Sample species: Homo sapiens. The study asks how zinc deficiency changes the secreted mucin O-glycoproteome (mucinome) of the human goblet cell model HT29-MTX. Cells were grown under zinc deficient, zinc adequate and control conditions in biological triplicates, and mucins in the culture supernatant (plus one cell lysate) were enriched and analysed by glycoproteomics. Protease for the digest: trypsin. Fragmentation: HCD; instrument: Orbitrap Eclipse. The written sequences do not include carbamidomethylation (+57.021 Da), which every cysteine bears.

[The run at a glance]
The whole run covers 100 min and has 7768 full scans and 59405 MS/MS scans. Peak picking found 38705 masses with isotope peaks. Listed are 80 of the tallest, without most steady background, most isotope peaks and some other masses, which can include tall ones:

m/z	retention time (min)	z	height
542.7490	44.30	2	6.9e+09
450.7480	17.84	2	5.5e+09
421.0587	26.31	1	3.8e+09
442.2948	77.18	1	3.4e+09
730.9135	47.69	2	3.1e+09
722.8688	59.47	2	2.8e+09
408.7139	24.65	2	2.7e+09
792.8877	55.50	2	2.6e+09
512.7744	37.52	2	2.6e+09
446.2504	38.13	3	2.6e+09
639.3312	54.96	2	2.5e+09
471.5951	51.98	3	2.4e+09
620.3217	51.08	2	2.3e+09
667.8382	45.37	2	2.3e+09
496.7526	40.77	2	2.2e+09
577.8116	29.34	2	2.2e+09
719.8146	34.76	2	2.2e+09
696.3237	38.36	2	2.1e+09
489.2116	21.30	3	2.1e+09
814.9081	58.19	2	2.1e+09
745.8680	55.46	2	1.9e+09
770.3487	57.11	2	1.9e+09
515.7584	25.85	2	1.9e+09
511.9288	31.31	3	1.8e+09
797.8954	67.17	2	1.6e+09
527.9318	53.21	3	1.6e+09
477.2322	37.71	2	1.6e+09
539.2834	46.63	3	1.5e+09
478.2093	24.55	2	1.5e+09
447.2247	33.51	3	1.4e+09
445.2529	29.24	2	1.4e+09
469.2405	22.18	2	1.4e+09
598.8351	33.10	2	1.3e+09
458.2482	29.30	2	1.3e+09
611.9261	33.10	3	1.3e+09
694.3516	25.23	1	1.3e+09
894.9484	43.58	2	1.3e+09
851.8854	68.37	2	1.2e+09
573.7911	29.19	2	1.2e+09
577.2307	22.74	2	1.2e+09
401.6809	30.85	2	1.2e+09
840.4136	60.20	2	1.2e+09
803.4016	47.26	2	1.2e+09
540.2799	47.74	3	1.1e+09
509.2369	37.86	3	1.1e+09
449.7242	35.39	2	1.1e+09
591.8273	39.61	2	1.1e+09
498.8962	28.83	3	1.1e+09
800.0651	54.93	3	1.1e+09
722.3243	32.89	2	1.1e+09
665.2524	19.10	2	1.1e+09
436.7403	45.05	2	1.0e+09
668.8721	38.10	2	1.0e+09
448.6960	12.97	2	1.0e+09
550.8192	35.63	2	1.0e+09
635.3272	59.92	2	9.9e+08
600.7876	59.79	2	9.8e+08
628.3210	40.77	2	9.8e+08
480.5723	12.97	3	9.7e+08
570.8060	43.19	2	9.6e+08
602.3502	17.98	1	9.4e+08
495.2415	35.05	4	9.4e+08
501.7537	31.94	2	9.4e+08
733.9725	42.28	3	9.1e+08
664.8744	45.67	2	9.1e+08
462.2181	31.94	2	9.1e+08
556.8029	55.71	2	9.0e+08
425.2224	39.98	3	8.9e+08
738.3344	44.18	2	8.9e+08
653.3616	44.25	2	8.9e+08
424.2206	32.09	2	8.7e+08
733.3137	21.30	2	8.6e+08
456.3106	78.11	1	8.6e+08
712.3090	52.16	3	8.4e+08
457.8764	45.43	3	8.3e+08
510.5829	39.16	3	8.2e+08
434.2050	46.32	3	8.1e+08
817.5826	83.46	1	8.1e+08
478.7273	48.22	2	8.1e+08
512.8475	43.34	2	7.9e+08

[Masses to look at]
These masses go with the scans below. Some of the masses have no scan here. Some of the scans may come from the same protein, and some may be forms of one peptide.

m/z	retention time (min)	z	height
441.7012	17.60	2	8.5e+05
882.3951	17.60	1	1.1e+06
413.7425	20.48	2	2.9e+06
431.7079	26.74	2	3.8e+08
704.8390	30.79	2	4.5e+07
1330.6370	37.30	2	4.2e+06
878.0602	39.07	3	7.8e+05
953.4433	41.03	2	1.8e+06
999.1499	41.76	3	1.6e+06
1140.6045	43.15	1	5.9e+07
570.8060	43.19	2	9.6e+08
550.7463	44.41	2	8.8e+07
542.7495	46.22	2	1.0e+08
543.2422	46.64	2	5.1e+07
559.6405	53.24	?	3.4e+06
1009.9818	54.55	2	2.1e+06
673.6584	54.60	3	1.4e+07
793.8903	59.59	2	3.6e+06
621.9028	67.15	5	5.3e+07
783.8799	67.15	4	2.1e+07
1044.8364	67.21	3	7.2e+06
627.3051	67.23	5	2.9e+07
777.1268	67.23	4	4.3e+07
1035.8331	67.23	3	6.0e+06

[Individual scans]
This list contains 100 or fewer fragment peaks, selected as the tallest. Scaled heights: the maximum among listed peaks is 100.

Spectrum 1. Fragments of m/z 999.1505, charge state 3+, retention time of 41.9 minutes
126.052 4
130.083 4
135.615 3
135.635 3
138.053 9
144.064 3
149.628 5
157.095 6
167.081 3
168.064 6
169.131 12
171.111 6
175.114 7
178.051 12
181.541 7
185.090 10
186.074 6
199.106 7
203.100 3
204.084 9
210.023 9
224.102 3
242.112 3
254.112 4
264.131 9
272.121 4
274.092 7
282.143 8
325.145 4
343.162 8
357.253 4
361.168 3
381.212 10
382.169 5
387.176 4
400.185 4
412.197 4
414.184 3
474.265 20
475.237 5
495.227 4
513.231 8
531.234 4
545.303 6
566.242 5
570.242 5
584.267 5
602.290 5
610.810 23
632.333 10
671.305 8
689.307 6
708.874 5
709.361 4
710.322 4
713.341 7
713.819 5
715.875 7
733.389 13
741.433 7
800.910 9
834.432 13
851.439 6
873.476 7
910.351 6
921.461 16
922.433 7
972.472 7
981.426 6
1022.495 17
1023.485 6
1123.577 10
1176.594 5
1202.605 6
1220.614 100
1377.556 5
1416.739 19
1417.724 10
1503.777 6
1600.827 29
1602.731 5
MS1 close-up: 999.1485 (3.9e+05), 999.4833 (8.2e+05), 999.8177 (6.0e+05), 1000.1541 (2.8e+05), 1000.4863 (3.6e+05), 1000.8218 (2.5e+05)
Peptide matches:
  TTSASTASTTSGPGSTPSPVPTTSTTSAPTTR	probable
Source protein: Mucin-5AC (MUC5AC, P98088)
Annotation: 474.265: y4, 545.303: y5, 632.333: y6, 733.389: y7, 834.432: y8, 921.461: y9, 1022.495: y10, 1123.577: y11, 1220.614: y12, 610.810: y12++, 1416.739: y14, 708.874: y14++, 1503.777: y15, 1600.827: y16, 800.910: y16++, 851.439: y17++, 203.100: b2, 361.168: b4, 1202.605: y12-H2O, 602.290: y12-NH3++, 185.090: b2-H2O, 272.121: b3-H2O, 343.162: b4-H2O, 531.234: b6-H2O, 689.307: b8-H2O, 171.111: int TP-CO, 199.106: int TP, 224.102: int SGP-H2O, 242.112: int SGP, 282.143: int PSP, 381.212: int PSPV

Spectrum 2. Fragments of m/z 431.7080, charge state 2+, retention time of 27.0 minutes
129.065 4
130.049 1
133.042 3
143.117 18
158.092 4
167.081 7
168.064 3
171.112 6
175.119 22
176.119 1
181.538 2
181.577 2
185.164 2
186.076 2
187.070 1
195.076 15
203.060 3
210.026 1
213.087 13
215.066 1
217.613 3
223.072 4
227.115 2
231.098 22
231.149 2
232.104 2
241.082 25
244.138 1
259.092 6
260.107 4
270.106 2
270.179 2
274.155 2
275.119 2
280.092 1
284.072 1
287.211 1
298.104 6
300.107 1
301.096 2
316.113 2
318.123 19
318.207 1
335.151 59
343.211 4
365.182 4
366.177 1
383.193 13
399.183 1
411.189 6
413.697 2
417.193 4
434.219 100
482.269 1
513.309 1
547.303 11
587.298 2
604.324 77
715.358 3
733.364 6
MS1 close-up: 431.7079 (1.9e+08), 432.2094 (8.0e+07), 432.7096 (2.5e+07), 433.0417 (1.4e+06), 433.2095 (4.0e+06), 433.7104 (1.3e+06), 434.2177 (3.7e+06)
Peptide matches:
  EEGLVCR	secure
Source protein: Mucin-5AC (MUC5AC, P98088)
Annotation: 175.119: y1, 335.151: y2, 434.219: y3, 547.303: y4, 274.155: y4++, 604.324: y5, 733.364: y6, 259.092: b2, 316.113: b3, 158.092: y1-NH3, 318.123: y2-NH3, 417.193: y3-NH3, 587.298: y5-NH3, 715.358: y6-H2O, 241.082: b2-H2O, 298.104: b3-H2O, 411.189: b4-H2O, 231.098: a2, 143.117: int GL-CO, 171.112: int GL, 187.070: int EG, 260.107: int VC, 133.042: immonium C(cam)

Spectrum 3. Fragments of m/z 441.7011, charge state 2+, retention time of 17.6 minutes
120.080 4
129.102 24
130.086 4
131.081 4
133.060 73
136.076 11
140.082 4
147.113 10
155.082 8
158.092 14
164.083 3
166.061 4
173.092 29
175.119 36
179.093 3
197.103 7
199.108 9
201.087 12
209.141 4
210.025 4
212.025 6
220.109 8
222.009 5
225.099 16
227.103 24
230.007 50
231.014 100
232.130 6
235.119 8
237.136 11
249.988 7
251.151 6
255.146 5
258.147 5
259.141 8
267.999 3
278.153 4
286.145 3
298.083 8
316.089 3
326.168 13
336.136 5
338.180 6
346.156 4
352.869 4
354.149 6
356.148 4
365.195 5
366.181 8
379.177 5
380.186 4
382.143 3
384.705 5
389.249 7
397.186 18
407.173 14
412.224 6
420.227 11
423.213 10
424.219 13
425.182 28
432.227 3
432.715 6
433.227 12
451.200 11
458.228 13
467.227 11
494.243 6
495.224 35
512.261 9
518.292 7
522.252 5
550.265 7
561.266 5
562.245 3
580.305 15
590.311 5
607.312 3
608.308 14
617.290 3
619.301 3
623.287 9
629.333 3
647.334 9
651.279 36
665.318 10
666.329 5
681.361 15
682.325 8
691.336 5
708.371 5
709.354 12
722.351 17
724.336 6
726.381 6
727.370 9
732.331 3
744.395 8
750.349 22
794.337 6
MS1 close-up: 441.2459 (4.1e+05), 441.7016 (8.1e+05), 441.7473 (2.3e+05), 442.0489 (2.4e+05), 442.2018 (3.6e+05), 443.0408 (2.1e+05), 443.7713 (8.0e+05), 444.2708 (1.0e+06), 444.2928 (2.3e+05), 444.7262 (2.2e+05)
Peptide matches:
  AESHPEVN	probable
Source protein: Mucin-5AC (MUC5AC, P98088)
Annotation: 133.060: y1, 232.130: y2, 458.228: y4, 682.325: y6, 201.087: b2, 425.182: b4, 651.279: b6, 750.349: b7, 794.337: y7-NH3, 397.186: y7-H2O++, 407.173: b4-H2O, 732.331: b7-H2O, 173.092: a2, 623.287: a6, 722.351: a7, 451.200: int ESHP

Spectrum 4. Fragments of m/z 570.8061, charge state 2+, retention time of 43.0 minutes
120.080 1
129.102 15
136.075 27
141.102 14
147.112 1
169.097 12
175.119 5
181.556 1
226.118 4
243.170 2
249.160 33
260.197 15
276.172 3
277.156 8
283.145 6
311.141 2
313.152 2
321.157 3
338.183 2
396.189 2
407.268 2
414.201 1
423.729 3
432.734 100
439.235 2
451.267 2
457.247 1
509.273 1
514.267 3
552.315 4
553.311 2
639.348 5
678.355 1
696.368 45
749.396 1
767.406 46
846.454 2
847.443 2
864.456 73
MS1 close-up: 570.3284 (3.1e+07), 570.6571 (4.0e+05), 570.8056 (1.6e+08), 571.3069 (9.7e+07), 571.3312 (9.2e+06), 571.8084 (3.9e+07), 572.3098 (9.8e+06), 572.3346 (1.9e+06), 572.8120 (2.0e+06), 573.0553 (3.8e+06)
Peptide matches:
  LYPAGSTIYR	secure
Source protein: Mucin-5AC (MUC5AC, P98088)
Annotation: 175.119: y1, 338.183: y2, 451.267: y3, 552.315: y4, 639.348: y5, 696.368: y6, 767.406: y7, 864.456: y8, 432.734: y8++, 514.267: y9++, 277.156: b2, 321.157: y2-NH3, 678.355: y6-H2O, 749.396: y7-H2O, 846.454: y8-H2O, 423.729: y8-H2O++, 249.160: a2, 141.102: int PA-CO, 169.097: int PA, 226.118: int PAG, 313.152: int PAGS, 414.201: int PAGST, 136.075: immonium Y

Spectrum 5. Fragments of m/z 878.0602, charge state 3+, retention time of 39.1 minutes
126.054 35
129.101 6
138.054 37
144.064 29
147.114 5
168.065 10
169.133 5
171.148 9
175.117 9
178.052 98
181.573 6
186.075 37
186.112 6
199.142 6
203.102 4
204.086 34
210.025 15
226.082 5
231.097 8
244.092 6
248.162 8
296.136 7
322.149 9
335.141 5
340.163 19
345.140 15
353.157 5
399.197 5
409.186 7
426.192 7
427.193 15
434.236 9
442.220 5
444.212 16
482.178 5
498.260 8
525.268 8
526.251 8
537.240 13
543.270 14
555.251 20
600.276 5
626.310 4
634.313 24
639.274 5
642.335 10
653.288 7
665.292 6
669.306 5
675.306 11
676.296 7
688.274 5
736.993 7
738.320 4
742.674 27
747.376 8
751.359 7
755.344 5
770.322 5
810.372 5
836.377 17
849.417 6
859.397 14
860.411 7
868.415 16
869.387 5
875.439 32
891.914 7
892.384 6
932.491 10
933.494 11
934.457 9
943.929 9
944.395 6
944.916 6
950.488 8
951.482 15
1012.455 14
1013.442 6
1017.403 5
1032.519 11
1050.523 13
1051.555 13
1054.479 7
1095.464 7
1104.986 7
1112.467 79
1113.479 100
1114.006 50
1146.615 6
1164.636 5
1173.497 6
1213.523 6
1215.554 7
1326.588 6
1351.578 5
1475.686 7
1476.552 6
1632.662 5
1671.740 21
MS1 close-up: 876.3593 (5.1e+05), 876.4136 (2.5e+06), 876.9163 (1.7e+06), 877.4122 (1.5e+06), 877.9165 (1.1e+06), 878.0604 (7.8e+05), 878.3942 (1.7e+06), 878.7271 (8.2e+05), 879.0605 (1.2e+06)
Peptide matches:
  TTHSQPVTSDCHPLCAWTK and O-linked sugar of composition HexNAc2 (+406.159 Da), position not fixed by the fragments	probable
Source protein: Mucin-5AC (MUC5AC, P98088)
Annotation: 147.114: y1, 248.162: y2, 434.236: y3, 875.439: y7, 738.320: y12++, 1671.740: y14, 836.377: y14++, 943.929: y16++, 1012.455: y17++, 675.306: y17+++, 203.102: b2, 340.163: b3, 427.193: b4, 555.251: b5, 751.359: b7, 1054.479: b10, 1351.578: b12, 676.296: b12++, 129.101: y1-H2O, 891.914: y15-NH3++, 322.149: b3-H2O, 409.186: b4-H2O, 537.240: b5-H2O, 399.197: a4, 138.054: HexNAc fragment oxonium, 144.064: HexNAc fragment oxonium, 168.065: HexNAc-2H2O oxonium, 186.075: HexNAc-H2O oxonium, 204.086: HexNAc oxonium, 742.674: Y0+++, 810.372: Y1+++, 353.157: int HSQ

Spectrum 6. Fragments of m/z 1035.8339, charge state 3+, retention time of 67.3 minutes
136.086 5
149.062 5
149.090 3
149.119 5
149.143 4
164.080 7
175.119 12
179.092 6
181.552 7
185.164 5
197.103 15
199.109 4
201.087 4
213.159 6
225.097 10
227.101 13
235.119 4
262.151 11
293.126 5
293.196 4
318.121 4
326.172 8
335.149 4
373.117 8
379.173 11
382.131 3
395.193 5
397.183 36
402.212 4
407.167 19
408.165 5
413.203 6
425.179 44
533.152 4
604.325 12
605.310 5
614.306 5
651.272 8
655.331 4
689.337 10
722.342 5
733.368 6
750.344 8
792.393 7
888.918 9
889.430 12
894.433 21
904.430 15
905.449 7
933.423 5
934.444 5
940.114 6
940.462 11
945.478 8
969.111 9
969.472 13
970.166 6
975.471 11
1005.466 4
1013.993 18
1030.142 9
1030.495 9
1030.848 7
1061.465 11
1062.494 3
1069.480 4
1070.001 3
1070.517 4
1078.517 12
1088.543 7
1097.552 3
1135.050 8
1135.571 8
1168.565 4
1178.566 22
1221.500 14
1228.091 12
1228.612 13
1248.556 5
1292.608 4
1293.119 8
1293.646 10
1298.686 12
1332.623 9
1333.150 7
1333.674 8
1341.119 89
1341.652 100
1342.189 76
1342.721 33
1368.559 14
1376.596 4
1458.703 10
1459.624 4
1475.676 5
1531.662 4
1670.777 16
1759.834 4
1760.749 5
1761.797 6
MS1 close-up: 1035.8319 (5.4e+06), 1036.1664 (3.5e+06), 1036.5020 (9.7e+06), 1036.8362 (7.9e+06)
Compared with scan 2, the neutral mass is about 2243.08 Da heavier. The peaks in common include that scan's y1, y2, y5 and y6.
Peptide matches:
  AESHPEVSIEHLGQVVQCSREEGLVCR	secure
Source protein: Mucin-5AC (MUC5AC, P98088)
Annotation: 175.119: y1, 335.149: y2, 604.325: y5, 733.368: y6, 888.918: y15++, 945.478: y16++, 1013.993: y17++, 1078.517: y18++, 1135.050: y19++, 1178.566: y20++, 1228.091: y21++, 1292.608: y22++, 201.087: b2, 425.179: b4, 651.272: b6, 750.344: b7, 318.121: y2-NH3, 1248.556: y10-NH3, 1376.596: y11-NH3, 1475.676: y12-NH3, 1759.834: y15-NH3, 1005.466: y17-NH3++, 1070.001: y18-NH3++, 1332.623: y23-NH3++, 407.167: b4-H2O, 397.183: a4, 722.342: a7, 1030.142: prec-NH3+++, 326.172: int PEV, 413.203: int PEVS, 655.331: int PEVSIE, 1293.119: y22++ isotope
Probable co-eluting peptide: VLVDNYFCGAEDGLSCPR (2+, m/z 1036.47): 213.159: b2, 689.337: y6, 1061.465: y10, 1221.500: y11, 1368.559: y12

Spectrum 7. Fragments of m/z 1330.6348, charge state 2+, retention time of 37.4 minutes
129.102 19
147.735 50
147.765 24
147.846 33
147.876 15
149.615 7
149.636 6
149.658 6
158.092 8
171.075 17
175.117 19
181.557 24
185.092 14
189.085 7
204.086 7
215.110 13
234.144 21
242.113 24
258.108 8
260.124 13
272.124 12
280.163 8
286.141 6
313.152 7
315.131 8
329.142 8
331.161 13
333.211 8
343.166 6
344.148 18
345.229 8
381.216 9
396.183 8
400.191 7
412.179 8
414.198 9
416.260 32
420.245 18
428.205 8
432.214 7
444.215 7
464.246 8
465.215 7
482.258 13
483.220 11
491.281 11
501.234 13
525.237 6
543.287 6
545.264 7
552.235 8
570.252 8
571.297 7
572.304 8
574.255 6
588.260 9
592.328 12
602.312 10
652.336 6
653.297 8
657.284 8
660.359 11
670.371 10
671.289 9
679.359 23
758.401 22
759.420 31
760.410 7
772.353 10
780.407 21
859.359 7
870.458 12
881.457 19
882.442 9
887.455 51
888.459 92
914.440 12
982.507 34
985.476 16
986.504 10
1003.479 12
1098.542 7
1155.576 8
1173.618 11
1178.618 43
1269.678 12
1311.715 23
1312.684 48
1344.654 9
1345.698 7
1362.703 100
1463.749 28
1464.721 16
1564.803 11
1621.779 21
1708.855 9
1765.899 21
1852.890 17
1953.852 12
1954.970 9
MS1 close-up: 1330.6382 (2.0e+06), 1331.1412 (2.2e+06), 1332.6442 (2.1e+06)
Peptide matches:
  TSAATSSTTSGSGTTPSPVTTTSTASVSK	secure
Source protein: Mucin-5AC (MUC5AC, P98088)
Annotation: 234.144: y2, 333.211: y3, 420.245: y4, 491.281: y5, 592.328: y6, 679.359: y7, 780.407: y8, 881.457: y9, 982.507: y10, 1178.618: y12, 1362.703: y14, 1463.749: y15, 1564.803: y16, 1708.855: y18, 1765.899: y19, 1852.890: y20, 189.085: b2, 260.124: b3, 331.161: b4, 432.214: b5, 129.102: y1-H2O, 1345.698: y14-NH3, 171.075: b2-H2O, 242.113: b3-H2O, 313.152: b4-H2O, 414.198: b5-H2O, 501.234: b6-H2O, 588.260: b7-H2O, 286.141: int TPS, 482.258: int PSPVT

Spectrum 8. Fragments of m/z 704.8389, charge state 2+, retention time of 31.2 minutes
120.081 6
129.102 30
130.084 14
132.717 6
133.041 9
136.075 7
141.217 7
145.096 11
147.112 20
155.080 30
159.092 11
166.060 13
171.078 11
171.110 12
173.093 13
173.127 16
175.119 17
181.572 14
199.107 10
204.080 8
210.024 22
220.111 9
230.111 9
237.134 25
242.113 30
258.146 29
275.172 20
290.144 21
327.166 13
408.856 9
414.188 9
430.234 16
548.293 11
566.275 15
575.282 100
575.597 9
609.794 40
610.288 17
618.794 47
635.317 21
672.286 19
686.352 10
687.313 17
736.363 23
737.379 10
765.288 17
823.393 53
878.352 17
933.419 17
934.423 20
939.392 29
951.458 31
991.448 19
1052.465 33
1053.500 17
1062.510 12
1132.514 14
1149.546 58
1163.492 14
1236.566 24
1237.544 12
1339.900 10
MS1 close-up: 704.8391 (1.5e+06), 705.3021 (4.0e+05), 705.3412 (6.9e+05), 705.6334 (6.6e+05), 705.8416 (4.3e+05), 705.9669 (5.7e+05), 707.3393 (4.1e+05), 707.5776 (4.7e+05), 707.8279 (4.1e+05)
Peptide matches:
  ATSPTQSTSSWQK	secure
Source protein: Mucin-5AC (MUC5AC, P98088)
Annotation: 147.112: y1, 275.172: y2, 548.293: y4, 635.317: y5, 736.363: y6, 823.393: y7, 951.458: y8, 1149.546: y10, 575.282: y10++, 1236.566: y11, 618.794: y11++, 173.093: b2, 129.102: y1-H2O, 130.084: y1-NH3, 258.146: y2-NH3, 934.423: y8-NH3, 1132.514: y10-NH3, 566.275: y10-H2O++, 609.794: y11-H2O++, 610.288: y11-NH3++, 155.080: b2-H2O, 242.113: b3-H2O, 145.096: a2, 199.107: int PT, 327.166: int PTQ, 159.092: immonium W

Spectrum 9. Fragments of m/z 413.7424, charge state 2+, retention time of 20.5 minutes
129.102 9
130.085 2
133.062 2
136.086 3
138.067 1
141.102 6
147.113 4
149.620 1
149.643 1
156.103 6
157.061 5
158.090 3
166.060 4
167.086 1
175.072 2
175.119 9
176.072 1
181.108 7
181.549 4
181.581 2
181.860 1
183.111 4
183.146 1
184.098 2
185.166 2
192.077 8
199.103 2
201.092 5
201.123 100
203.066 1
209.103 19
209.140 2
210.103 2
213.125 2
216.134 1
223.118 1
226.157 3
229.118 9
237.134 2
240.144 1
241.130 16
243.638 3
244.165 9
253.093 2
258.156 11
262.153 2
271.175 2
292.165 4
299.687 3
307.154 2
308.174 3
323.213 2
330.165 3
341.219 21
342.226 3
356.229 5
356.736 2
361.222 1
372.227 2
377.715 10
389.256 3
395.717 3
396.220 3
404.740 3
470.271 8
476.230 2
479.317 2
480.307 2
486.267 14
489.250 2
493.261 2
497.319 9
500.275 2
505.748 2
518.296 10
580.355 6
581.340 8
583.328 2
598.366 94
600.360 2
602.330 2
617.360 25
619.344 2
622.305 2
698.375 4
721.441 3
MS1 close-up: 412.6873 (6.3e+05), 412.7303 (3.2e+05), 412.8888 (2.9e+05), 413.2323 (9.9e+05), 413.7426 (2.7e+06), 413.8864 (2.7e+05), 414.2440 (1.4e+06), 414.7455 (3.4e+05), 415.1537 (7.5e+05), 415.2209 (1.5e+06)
Peptide matches:
  DITRPPK	secure
Source protein: Mucin-5AC (MUC5AC, P98088)
Annotation: 147.113: y1, 244.165: y2, 341.219: y3, 497.319: y4, 598.366: y5, 299.687: y5++, 356.229: y6++, 229.118: b2, 330.165: b3, 486.267: b4, 243.638: b4++, 292.165: b5++, 129.102: y1-H2O, 130.085: y1-NH3, 226.157: y2-H2O, 580.355: y5-H2O, 581.340: y5-NH3, 201.123: a2, 404.740: prec-H2O++, 240.144: int TR-H2O, 258.156: int TR

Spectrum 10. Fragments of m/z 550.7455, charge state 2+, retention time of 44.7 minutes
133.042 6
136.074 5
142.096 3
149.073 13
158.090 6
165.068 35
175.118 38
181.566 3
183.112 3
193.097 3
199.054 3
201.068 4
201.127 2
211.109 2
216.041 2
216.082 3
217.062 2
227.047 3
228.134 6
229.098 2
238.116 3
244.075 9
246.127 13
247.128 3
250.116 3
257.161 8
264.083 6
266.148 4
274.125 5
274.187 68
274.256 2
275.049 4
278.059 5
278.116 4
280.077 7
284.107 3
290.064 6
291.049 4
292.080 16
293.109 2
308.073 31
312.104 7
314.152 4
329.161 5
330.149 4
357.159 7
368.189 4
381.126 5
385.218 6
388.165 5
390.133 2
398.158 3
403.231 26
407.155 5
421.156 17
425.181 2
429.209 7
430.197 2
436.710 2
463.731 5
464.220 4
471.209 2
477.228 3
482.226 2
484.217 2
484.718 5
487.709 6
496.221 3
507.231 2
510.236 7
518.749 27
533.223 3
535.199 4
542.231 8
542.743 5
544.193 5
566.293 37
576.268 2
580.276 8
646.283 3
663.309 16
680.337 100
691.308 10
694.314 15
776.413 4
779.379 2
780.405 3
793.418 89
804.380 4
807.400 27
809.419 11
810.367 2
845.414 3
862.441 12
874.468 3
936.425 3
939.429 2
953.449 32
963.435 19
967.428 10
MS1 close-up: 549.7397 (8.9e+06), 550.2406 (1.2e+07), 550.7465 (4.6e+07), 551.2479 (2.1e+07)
Peptide matches:
  M[Oxidation]CLNYEVR	secure
Source protein: Mucin-5AC (MUC5AC, P98088)
Annotation: 175.118: y1, 274.187: y2, 403.231: y3, 566.293: y4, 680.337: y5, 793.418: y6, 953.449: y7, 477.228: y7++, 308.073: b2, 421.156: b3, 535.199: b4, 158.090: y1-NH3, 257.161: y2-NH3, 385.218: y3-H2O, 663.309: y5-NH3, 936.425: y7-NH3, 244.075: b2-CH4SO, 290.064: b2-H2O, 357.159: b3-CH4SO, 280.077: a2, 518.749: prec-CH4SO++, 542.231: prec-NH3++, 228.134: int LN, 388.165: int CLN, 407.155: int NYE, 133.042: immonium C(cam), 136.074: immonium Y

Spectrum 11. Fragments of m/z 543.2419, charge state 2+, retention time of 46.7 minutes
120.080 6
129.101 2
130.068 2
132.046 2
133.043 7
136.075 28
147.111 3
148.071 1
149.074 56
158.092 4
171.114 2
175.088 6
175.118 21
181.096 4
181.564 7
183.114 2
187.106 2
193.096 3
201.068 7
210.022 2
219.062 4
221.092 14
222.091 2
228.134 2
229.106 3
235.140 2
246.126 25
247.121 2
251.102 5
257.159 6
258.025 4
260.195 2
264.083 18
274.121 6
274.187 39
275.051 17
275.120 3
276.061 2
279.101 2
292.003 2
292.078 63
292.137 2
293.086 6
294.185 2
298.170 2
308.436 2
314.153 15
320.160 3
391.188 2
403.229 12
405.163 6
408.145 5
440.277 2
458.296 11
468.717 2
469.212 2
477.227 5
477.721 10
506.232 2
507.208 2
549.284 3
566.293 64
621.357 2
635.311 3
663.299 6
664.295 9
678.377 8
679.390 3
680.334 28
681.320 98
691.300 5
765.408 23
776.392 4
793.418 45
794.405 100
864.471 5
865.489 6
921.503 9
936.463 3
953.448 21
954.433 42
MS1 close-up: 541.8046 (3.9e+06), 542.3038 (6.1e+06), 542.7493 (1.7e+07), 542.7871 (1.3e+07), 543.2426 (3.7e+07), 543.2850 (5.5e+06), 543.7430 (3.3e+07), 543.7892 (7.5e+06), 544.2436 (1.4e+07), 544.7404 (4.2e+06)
Against scan 10, the neutral mass is about 15.01 Da lighter. The peaks in common include scan 10's y1, y2, y3 and y4.
Peptide matches:
  MCLN[Deamidated]YEVR	secure
Source protein: Mucin-5AC (MUC5AC, P98088)
Annotation: 175.118: y1, 274.187: y2, 403.229: y3, 566.293: y4, 681.320: y5, 794.405: y6, 954.433: y7, 477.721: y7++, 292.078: b2, 405.163: b3, 158.092: y1-NH3, 257.159: y2-NH3, 664.295: y5-NH3, 776.392: y6-H2O, 468.717: y7-H2O++, 469.212: y7-NH3++, 264.083: a2, 246.126: int CL-CO, 274.121: int CL, 507.208: int N[Deamidated]YEV, 133.043: immonium C(cam), 136.075: immonium Y

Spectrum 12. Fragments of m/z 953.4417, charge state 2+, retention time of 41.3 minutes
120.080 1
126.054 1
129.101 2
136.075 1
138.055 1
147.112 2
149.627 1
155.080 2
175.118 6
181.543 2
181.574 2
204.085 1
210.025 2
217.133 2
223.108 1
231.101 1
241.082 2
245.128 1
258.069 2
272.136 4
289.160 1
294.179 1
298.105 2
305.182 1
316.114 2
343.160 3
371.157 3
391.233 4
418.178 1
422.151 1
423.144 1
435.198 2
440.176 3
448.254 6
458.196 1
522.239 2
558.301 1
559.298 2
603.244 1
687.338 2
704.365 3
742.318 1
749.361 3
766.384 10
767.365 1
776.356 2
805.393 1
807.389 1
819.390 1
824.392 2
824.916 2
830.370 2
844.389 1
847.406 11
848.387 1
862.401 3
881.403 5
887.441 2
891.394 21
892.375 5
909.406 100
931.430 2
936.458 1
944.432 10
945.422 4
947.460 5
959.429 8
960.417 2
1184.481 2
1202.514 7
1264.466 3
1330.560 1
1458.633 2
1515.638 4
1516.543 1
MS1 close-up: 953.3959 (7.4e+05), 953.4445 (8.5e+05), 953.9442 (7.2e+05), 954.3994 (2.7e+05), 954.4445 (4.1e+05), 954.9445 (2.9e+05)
Peptide matches:
  EEGLVCRN[Deamidated]QDQQGPFK	secure
Source protein: Mucin-5AC (MUC5AC, P98088)
Annotation: 147.112: y1, 294.179: y2, 391.233: y3, 448.254: y4, 704.365: y6, 819.390: y7, 947.460: y8, 824.392: y14++, 316.114: b3, 844.389: b7, 959.429: b8, 1202.514: b10, 1330.560: b11, 1458.633: b12, 1515.638: b13, 129.101: y1-H2O, 559.298: y5-NH3, 687.338: y6-NH3, 241.082: b2-H2O, 298.105: b3-H2O, 1184.481: b10-H2O, 231.101: a2, 931.430: a8, 944.432: prec-H2O++, 120.080: immonium F

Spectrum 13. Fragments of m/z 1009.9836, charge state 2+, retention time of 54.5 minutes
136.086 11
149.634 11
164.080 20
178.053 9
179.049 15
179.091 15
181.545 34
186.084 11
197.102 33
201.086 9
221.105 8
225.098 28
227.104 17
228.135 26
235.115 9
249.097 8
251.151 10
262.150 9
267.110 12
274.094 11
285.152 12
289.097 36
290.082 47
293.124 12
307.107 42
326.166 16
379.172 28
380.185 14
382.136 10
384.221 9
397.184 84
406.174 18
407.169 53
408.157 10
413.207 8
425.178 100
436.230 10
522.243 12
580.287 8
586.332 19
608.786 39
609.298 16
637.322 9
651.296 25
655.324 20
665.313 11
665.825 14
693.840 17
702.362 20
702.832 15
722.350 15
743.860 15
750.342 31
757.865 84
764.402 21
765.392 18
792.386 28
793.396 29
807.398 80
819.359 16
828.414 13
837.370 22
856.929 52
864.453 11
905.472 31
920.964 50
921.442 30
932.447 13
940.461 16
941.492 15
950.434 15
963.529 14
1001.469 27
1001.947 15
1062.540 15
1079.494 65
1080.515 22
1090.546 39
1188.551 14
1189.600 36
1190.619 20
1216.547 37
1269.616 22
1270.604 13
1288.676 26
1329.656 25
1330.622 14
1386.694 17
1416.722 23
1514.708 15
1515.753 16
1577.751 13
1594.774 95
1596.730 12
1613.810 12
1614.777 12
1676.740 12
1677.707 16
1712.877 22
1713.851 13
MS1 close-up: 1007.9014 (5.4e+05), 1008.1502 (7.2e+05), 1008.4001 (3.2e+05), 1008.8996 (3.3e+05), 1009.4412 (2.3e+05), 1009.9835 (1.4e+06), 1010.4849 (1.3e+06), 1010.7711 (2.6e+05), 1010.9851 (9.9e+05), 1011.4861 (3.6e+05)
Against scan 6, the neutral mass is about 1086.53 Da lighter. Shared peaks include scan 6's b2, b4 and b7.
Peptide matches:
  AESHPEVSIEHLGQVVQC	secure
Source protein: Mucin-5AC (MUC5AC, P98088)
Annotation: 179.049: y1, 307.107: y2, 406.174: y3, 940.461: y8, 1269.616: y11, 1594.774: y14, 201.086: b2, 425.178: b4, 750.342: b7, 837.370: b8, 1079.494: b10, 1216.547: b11, 608.786: b11++, 1329.656: b12, 665.313: b12++, 693.840: b13++, 1514.708: b14, 757.865: b14++, 1613.810: b15, 807.398: b15++, 1712.877: b16, 856.929: b16++, 920.964: b17++, 289.097: y2-H2O, 290.082: y2-NH3, 1577.751: y14-NH3, 1713.851: y15-H2O, 407.169: b4-H2O, 819.359: b8-H2O, 932.447: b9-H2O, 397.184: a4, 722.350: a7, 1001.469: prec-NH3++, 197.102: int SH-CO, 225.098: int SH, 227.104: int PE, 228.135: int QV, 249.097: int EH-H2O, 251.151: int HL, 267.110: int EH, 384.221: int GQVV, 436.230: int HLGQ, 655.324: int PEVSIE

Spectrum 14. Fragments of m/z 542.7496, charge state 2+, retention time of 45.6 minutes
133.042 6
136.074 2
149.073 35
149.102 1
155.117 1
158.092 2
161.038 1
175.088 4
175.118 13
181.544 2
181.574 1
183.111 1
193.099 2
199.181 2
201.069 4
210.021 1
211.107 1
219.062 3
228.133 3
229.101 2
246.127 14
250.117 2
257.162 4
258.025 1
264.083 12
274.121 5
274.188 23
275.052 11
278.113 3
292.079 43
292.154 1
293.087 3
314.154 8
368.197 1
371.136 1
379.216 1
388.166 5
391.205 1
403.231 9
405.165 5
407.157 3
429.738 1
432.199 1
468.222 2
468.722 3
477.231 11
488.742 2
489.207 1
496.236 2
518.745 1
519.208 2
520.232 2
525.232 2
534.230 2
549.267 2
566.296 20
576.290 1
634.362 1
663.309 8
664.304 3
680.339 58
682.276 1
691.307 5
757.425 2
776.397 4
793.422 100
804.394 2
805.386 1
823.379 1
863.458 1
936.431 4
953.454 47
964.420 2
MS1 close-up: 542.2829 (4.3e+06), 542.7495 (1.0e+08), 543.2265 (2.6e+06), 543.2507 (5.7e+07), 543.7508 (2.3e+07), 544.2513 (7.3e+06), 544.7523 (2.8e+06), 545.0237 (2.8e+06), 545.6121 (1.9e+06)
Relative to scan 11, this peptide measures about 0.98 Da lighter. Recurring here: that scan's b2, b3, y1, y2, y3 and y4. Shifted by that mass, divided by the ion's charge: that scan's y5 to 680.339, y6 to 793.422, y7 to 953.454, y7++ to 477.231.
Peptide matches:
  MCLNYEVR	secure
Source protein: Mucin-5AC (MUC5AC, P98088)
Annotation: 175.118: y1, 274.188: y2, 403.231: y3, 566.296: y4, 680.339: y5, 793.422: y6, 953.454: y7, 477.231: y7++, 292.079: b2, 405.165: b3, 519.208: b4, 682.276: b5, 158.092: y1-NH3, 257.162: y2-NH3, 549.267: y4-NH3, 663.309: y5-NH3, 776.397: y6-NH3, 936.431: y7-NH3, 468.222: y7-H2O++, 468.722: y7-NH3++, 264.083: a2, 246.127: int CL-CO, 250.117: int NY-CO, 274.121: int CL, 278.113: int NY, 388.166: int CLN, 407.157: int NYE, 133.042: immonium C(cam), 136.074: immonium Y

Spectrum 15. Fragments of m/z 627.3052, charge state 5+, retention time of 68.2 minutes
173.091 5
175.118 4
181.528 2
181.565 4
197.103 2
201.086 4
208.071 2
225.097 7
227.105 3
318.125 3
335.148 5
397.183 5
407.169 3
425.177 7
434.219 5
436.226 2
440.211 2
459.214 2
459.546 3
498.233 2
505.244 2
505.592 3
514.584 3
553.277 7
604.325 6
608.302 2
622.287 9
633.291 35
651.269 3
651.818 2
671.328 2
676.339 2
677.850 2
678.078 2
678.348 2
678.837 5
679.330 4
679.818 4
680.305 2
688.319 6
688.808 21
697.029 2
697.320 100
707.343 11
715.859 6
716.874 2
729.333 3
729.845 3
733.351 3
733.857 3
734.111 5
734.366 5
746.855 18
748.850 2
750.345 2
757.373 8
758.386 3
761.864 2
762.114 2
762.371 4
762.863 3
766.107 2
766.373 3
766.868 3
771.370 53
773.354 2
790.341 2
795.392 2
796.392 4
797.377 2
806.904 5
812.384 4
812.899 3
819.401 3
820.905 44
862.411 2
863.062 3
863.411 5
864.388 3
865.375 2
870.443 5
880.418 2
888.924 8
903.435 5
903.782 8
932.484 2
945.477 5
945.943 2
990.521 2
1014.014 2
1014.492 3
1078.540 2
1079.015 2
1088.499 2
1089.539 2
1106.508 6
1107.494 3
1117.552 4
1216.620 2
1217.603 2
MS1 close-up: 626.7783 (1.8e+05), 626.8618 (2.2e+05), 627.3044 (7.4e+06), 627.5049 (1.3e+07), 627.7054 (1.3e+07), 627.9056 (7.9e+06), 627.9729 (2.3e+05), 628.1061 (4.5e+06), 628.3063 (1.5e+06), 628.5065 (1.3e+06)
Relative to scan 3, this peptide measures about 2250.10 Da heavier. The peaks in common include scan 3's b2, b4, b6 and b7.
Peptide matches:
  AESHPEVNIEHLGQVVQCSREEGLVCR	secure
Source protein: Mucin-5AC (MUC5AC, P98088)
Annotation: 175.118: y1, 335.148: y2, 434.219: y3, 604.325: y5, 862.411: y7, 553.277: y9++, 633.291: y10++, 697.320: y11++, 746.855: y12++, 498.233: y12+++, 796.392: y13++, 888.924: y15++, 945.477: y16++, 1014.014: y17++, 676.339: y17+++, 1078.540: y18++, 903.435: y23+++, 201.086: b2, 425.177: b4, 651.269: b6, 750.345: b7, 864.388: b8, 1106.508: b10, 622.287: b11++, 678.837: b12++, 707.343: b13++, 771.370: b14++, 514.584: b14+++, 820.905: b15++, 870.443: b16++, 1014.492: b18++, 318.125: y2-NH3, 688.319: y11-H2O++, 688.808: y11-NH3++, 880.418: y15-NH3++, 407.169: b4-H2O, 1088.499: b10-H2O, 762.371: b14-H2O++, 762.863: b14-NH3++, 812.384: b15-NH3++, 173.091: a2, 397.183: a4, 197.103: int SH-CO, 225.097: int SH, 227.105: int PE, 440.211: int PEVN

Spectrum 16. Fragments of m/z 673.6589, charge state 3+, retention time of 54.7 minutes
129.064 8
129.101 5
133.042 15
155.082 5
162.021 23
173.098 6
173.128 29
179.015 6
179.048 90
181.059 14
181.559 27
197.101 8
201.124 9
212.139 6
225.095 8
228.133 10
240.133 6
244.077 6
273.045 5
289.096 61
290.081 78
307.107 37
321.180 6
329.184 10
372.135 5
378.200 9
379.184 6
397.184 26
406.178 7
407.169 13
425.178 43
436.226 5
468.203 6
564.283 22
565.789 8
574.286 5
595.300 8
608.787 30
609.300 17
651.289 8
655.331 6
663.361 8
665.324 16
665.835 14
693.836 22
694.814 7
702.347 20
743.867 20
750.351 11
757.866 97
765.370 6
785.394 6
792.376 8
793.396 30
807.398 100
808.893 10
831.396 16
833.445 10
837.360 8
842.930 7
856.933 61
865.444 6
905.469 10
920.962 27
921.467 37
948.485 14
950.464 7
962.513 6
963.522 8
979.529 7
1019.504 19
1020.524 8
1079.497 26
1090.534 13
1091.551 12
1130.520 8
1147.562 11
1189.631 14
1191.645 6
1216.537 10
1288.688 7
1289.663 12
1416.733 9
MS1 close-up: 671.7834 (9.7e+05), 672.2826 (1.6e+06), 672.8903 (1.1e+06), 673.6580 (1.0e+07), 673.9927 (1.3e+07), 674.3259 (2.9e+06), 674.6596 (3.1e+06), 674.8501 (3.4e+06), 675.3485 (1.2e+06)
The same neutral mass as scan 13, in a different charge state and at about the same time. The peaks in common include that scan's b13++, b14++, b15++, b16++, b17++, y1, y2 and y3.
Peptide matches:
  AESHPEVSIEHLGQVVQC	secure
Source protein: Mucin-5AC (MUC5AC, P98088)
Annotation: 179.048: y1, 307.107: y2, 406.178: y3, 425.178: b4, 750.351: b7, 950.464: b9, 1079.497: b10, 608.787: b11++, 665.324: b12++, 693.836: b13++, 757.866: b14++, 807.398: b15++, 856.933: b16++, 920.962: b17++, 289.096: y2-H2O, 290.081: y2-NH3, 407.169: b4-H2O, 397.184: a4, 173.128: int SI-CO, 201.124: int SI, 228.133: int QV, 655.331: int PEVSIE, 133.042: immonium C(cam), 921.467: b17++ isotope

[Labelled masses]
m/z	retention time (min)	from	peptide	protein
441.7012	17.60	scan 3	AESHPEVN	MUC5AC
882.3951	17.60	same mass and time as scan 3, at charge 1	AESHPEVN	MUC5AC
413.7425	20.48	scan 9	DITRPPK	MUC5AC
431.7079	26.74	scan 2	EEGLVCR	MUC5AC
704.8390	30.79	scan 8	ATSPTQSTSSWQK	MUC5AC
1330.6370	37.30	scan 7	TSAATSSTTSGSGTTPSPVTTTSTASVSK	MUC5AC
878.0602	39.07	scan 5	TTHSQPVTSDCHPLCAWTK with O-linked sugar of composition HexNAc2 (+406.159 Da) (unlocalised)	MUC5AC
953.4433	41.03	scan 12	EEGLVCRN[Deamidated]QDQQGPFK	MUC5AC
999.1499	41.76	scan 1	TTSASTASTTSGPGSTPSPVPTTSTTSAPTTR	MUC5AC
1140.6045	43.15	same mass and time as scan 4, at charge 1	LYPAGSTIYR	MUC5AC
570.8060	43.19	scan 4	LYPAGSTIYR	MUC5AC
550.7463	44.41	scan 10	M[Oxidation]CLNYEVR	MUC5AC
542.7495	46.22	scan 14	MCLNYEVR	MUC5AC
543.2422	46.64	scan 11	MCLN[Deamidated]YEVR	MUC5AC
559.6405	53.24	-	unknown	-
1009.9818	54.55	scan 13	AESHPEVSIEHLGQVVQC	MUC5AC
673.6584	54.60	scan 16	AESHPEVSIEHLGQVVQC	MUC5AC
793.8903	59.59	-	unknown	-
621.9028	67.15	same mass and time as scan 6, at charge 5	AESHPEVSIEHLGQVVQCSREEGLVCR	MUC5AC
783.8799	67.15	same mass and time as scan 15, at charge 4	AESHPEVNIEHLGQVVQCSREEGLVCR	MUC5AC
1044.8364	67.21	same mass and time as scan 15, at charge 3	AESHPEVNIEHLGQVVQCSREEGLVCR	MUC5AC
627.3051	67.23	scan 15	AESHPEVNIEHLGQVVQCSREEGLVCR	MUC5AC
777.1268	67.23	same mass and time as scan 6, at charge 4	AESHPEVSIEHLGQVVQCSREEGLVCR	MUC5AC
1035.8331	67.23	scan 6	AESHPEVSIEHLGQVVQCSREEGLVCR	MUC5AC

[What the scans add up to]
- Scans 1, 2, 3, 4, 5, 6, 7, 8, 9, 10, 11, 12, 13, 14, 15 and 16: 13 peptides of Mucin-5AC (MUC5AC, P98088). These scans cover residues 1814-1837, 2052-2058, 2237-2249, 3273-3299, 3471-3499, 4393-4424, 4617-4635, 4678-4704 and 4790-4799 of its 5654 residues.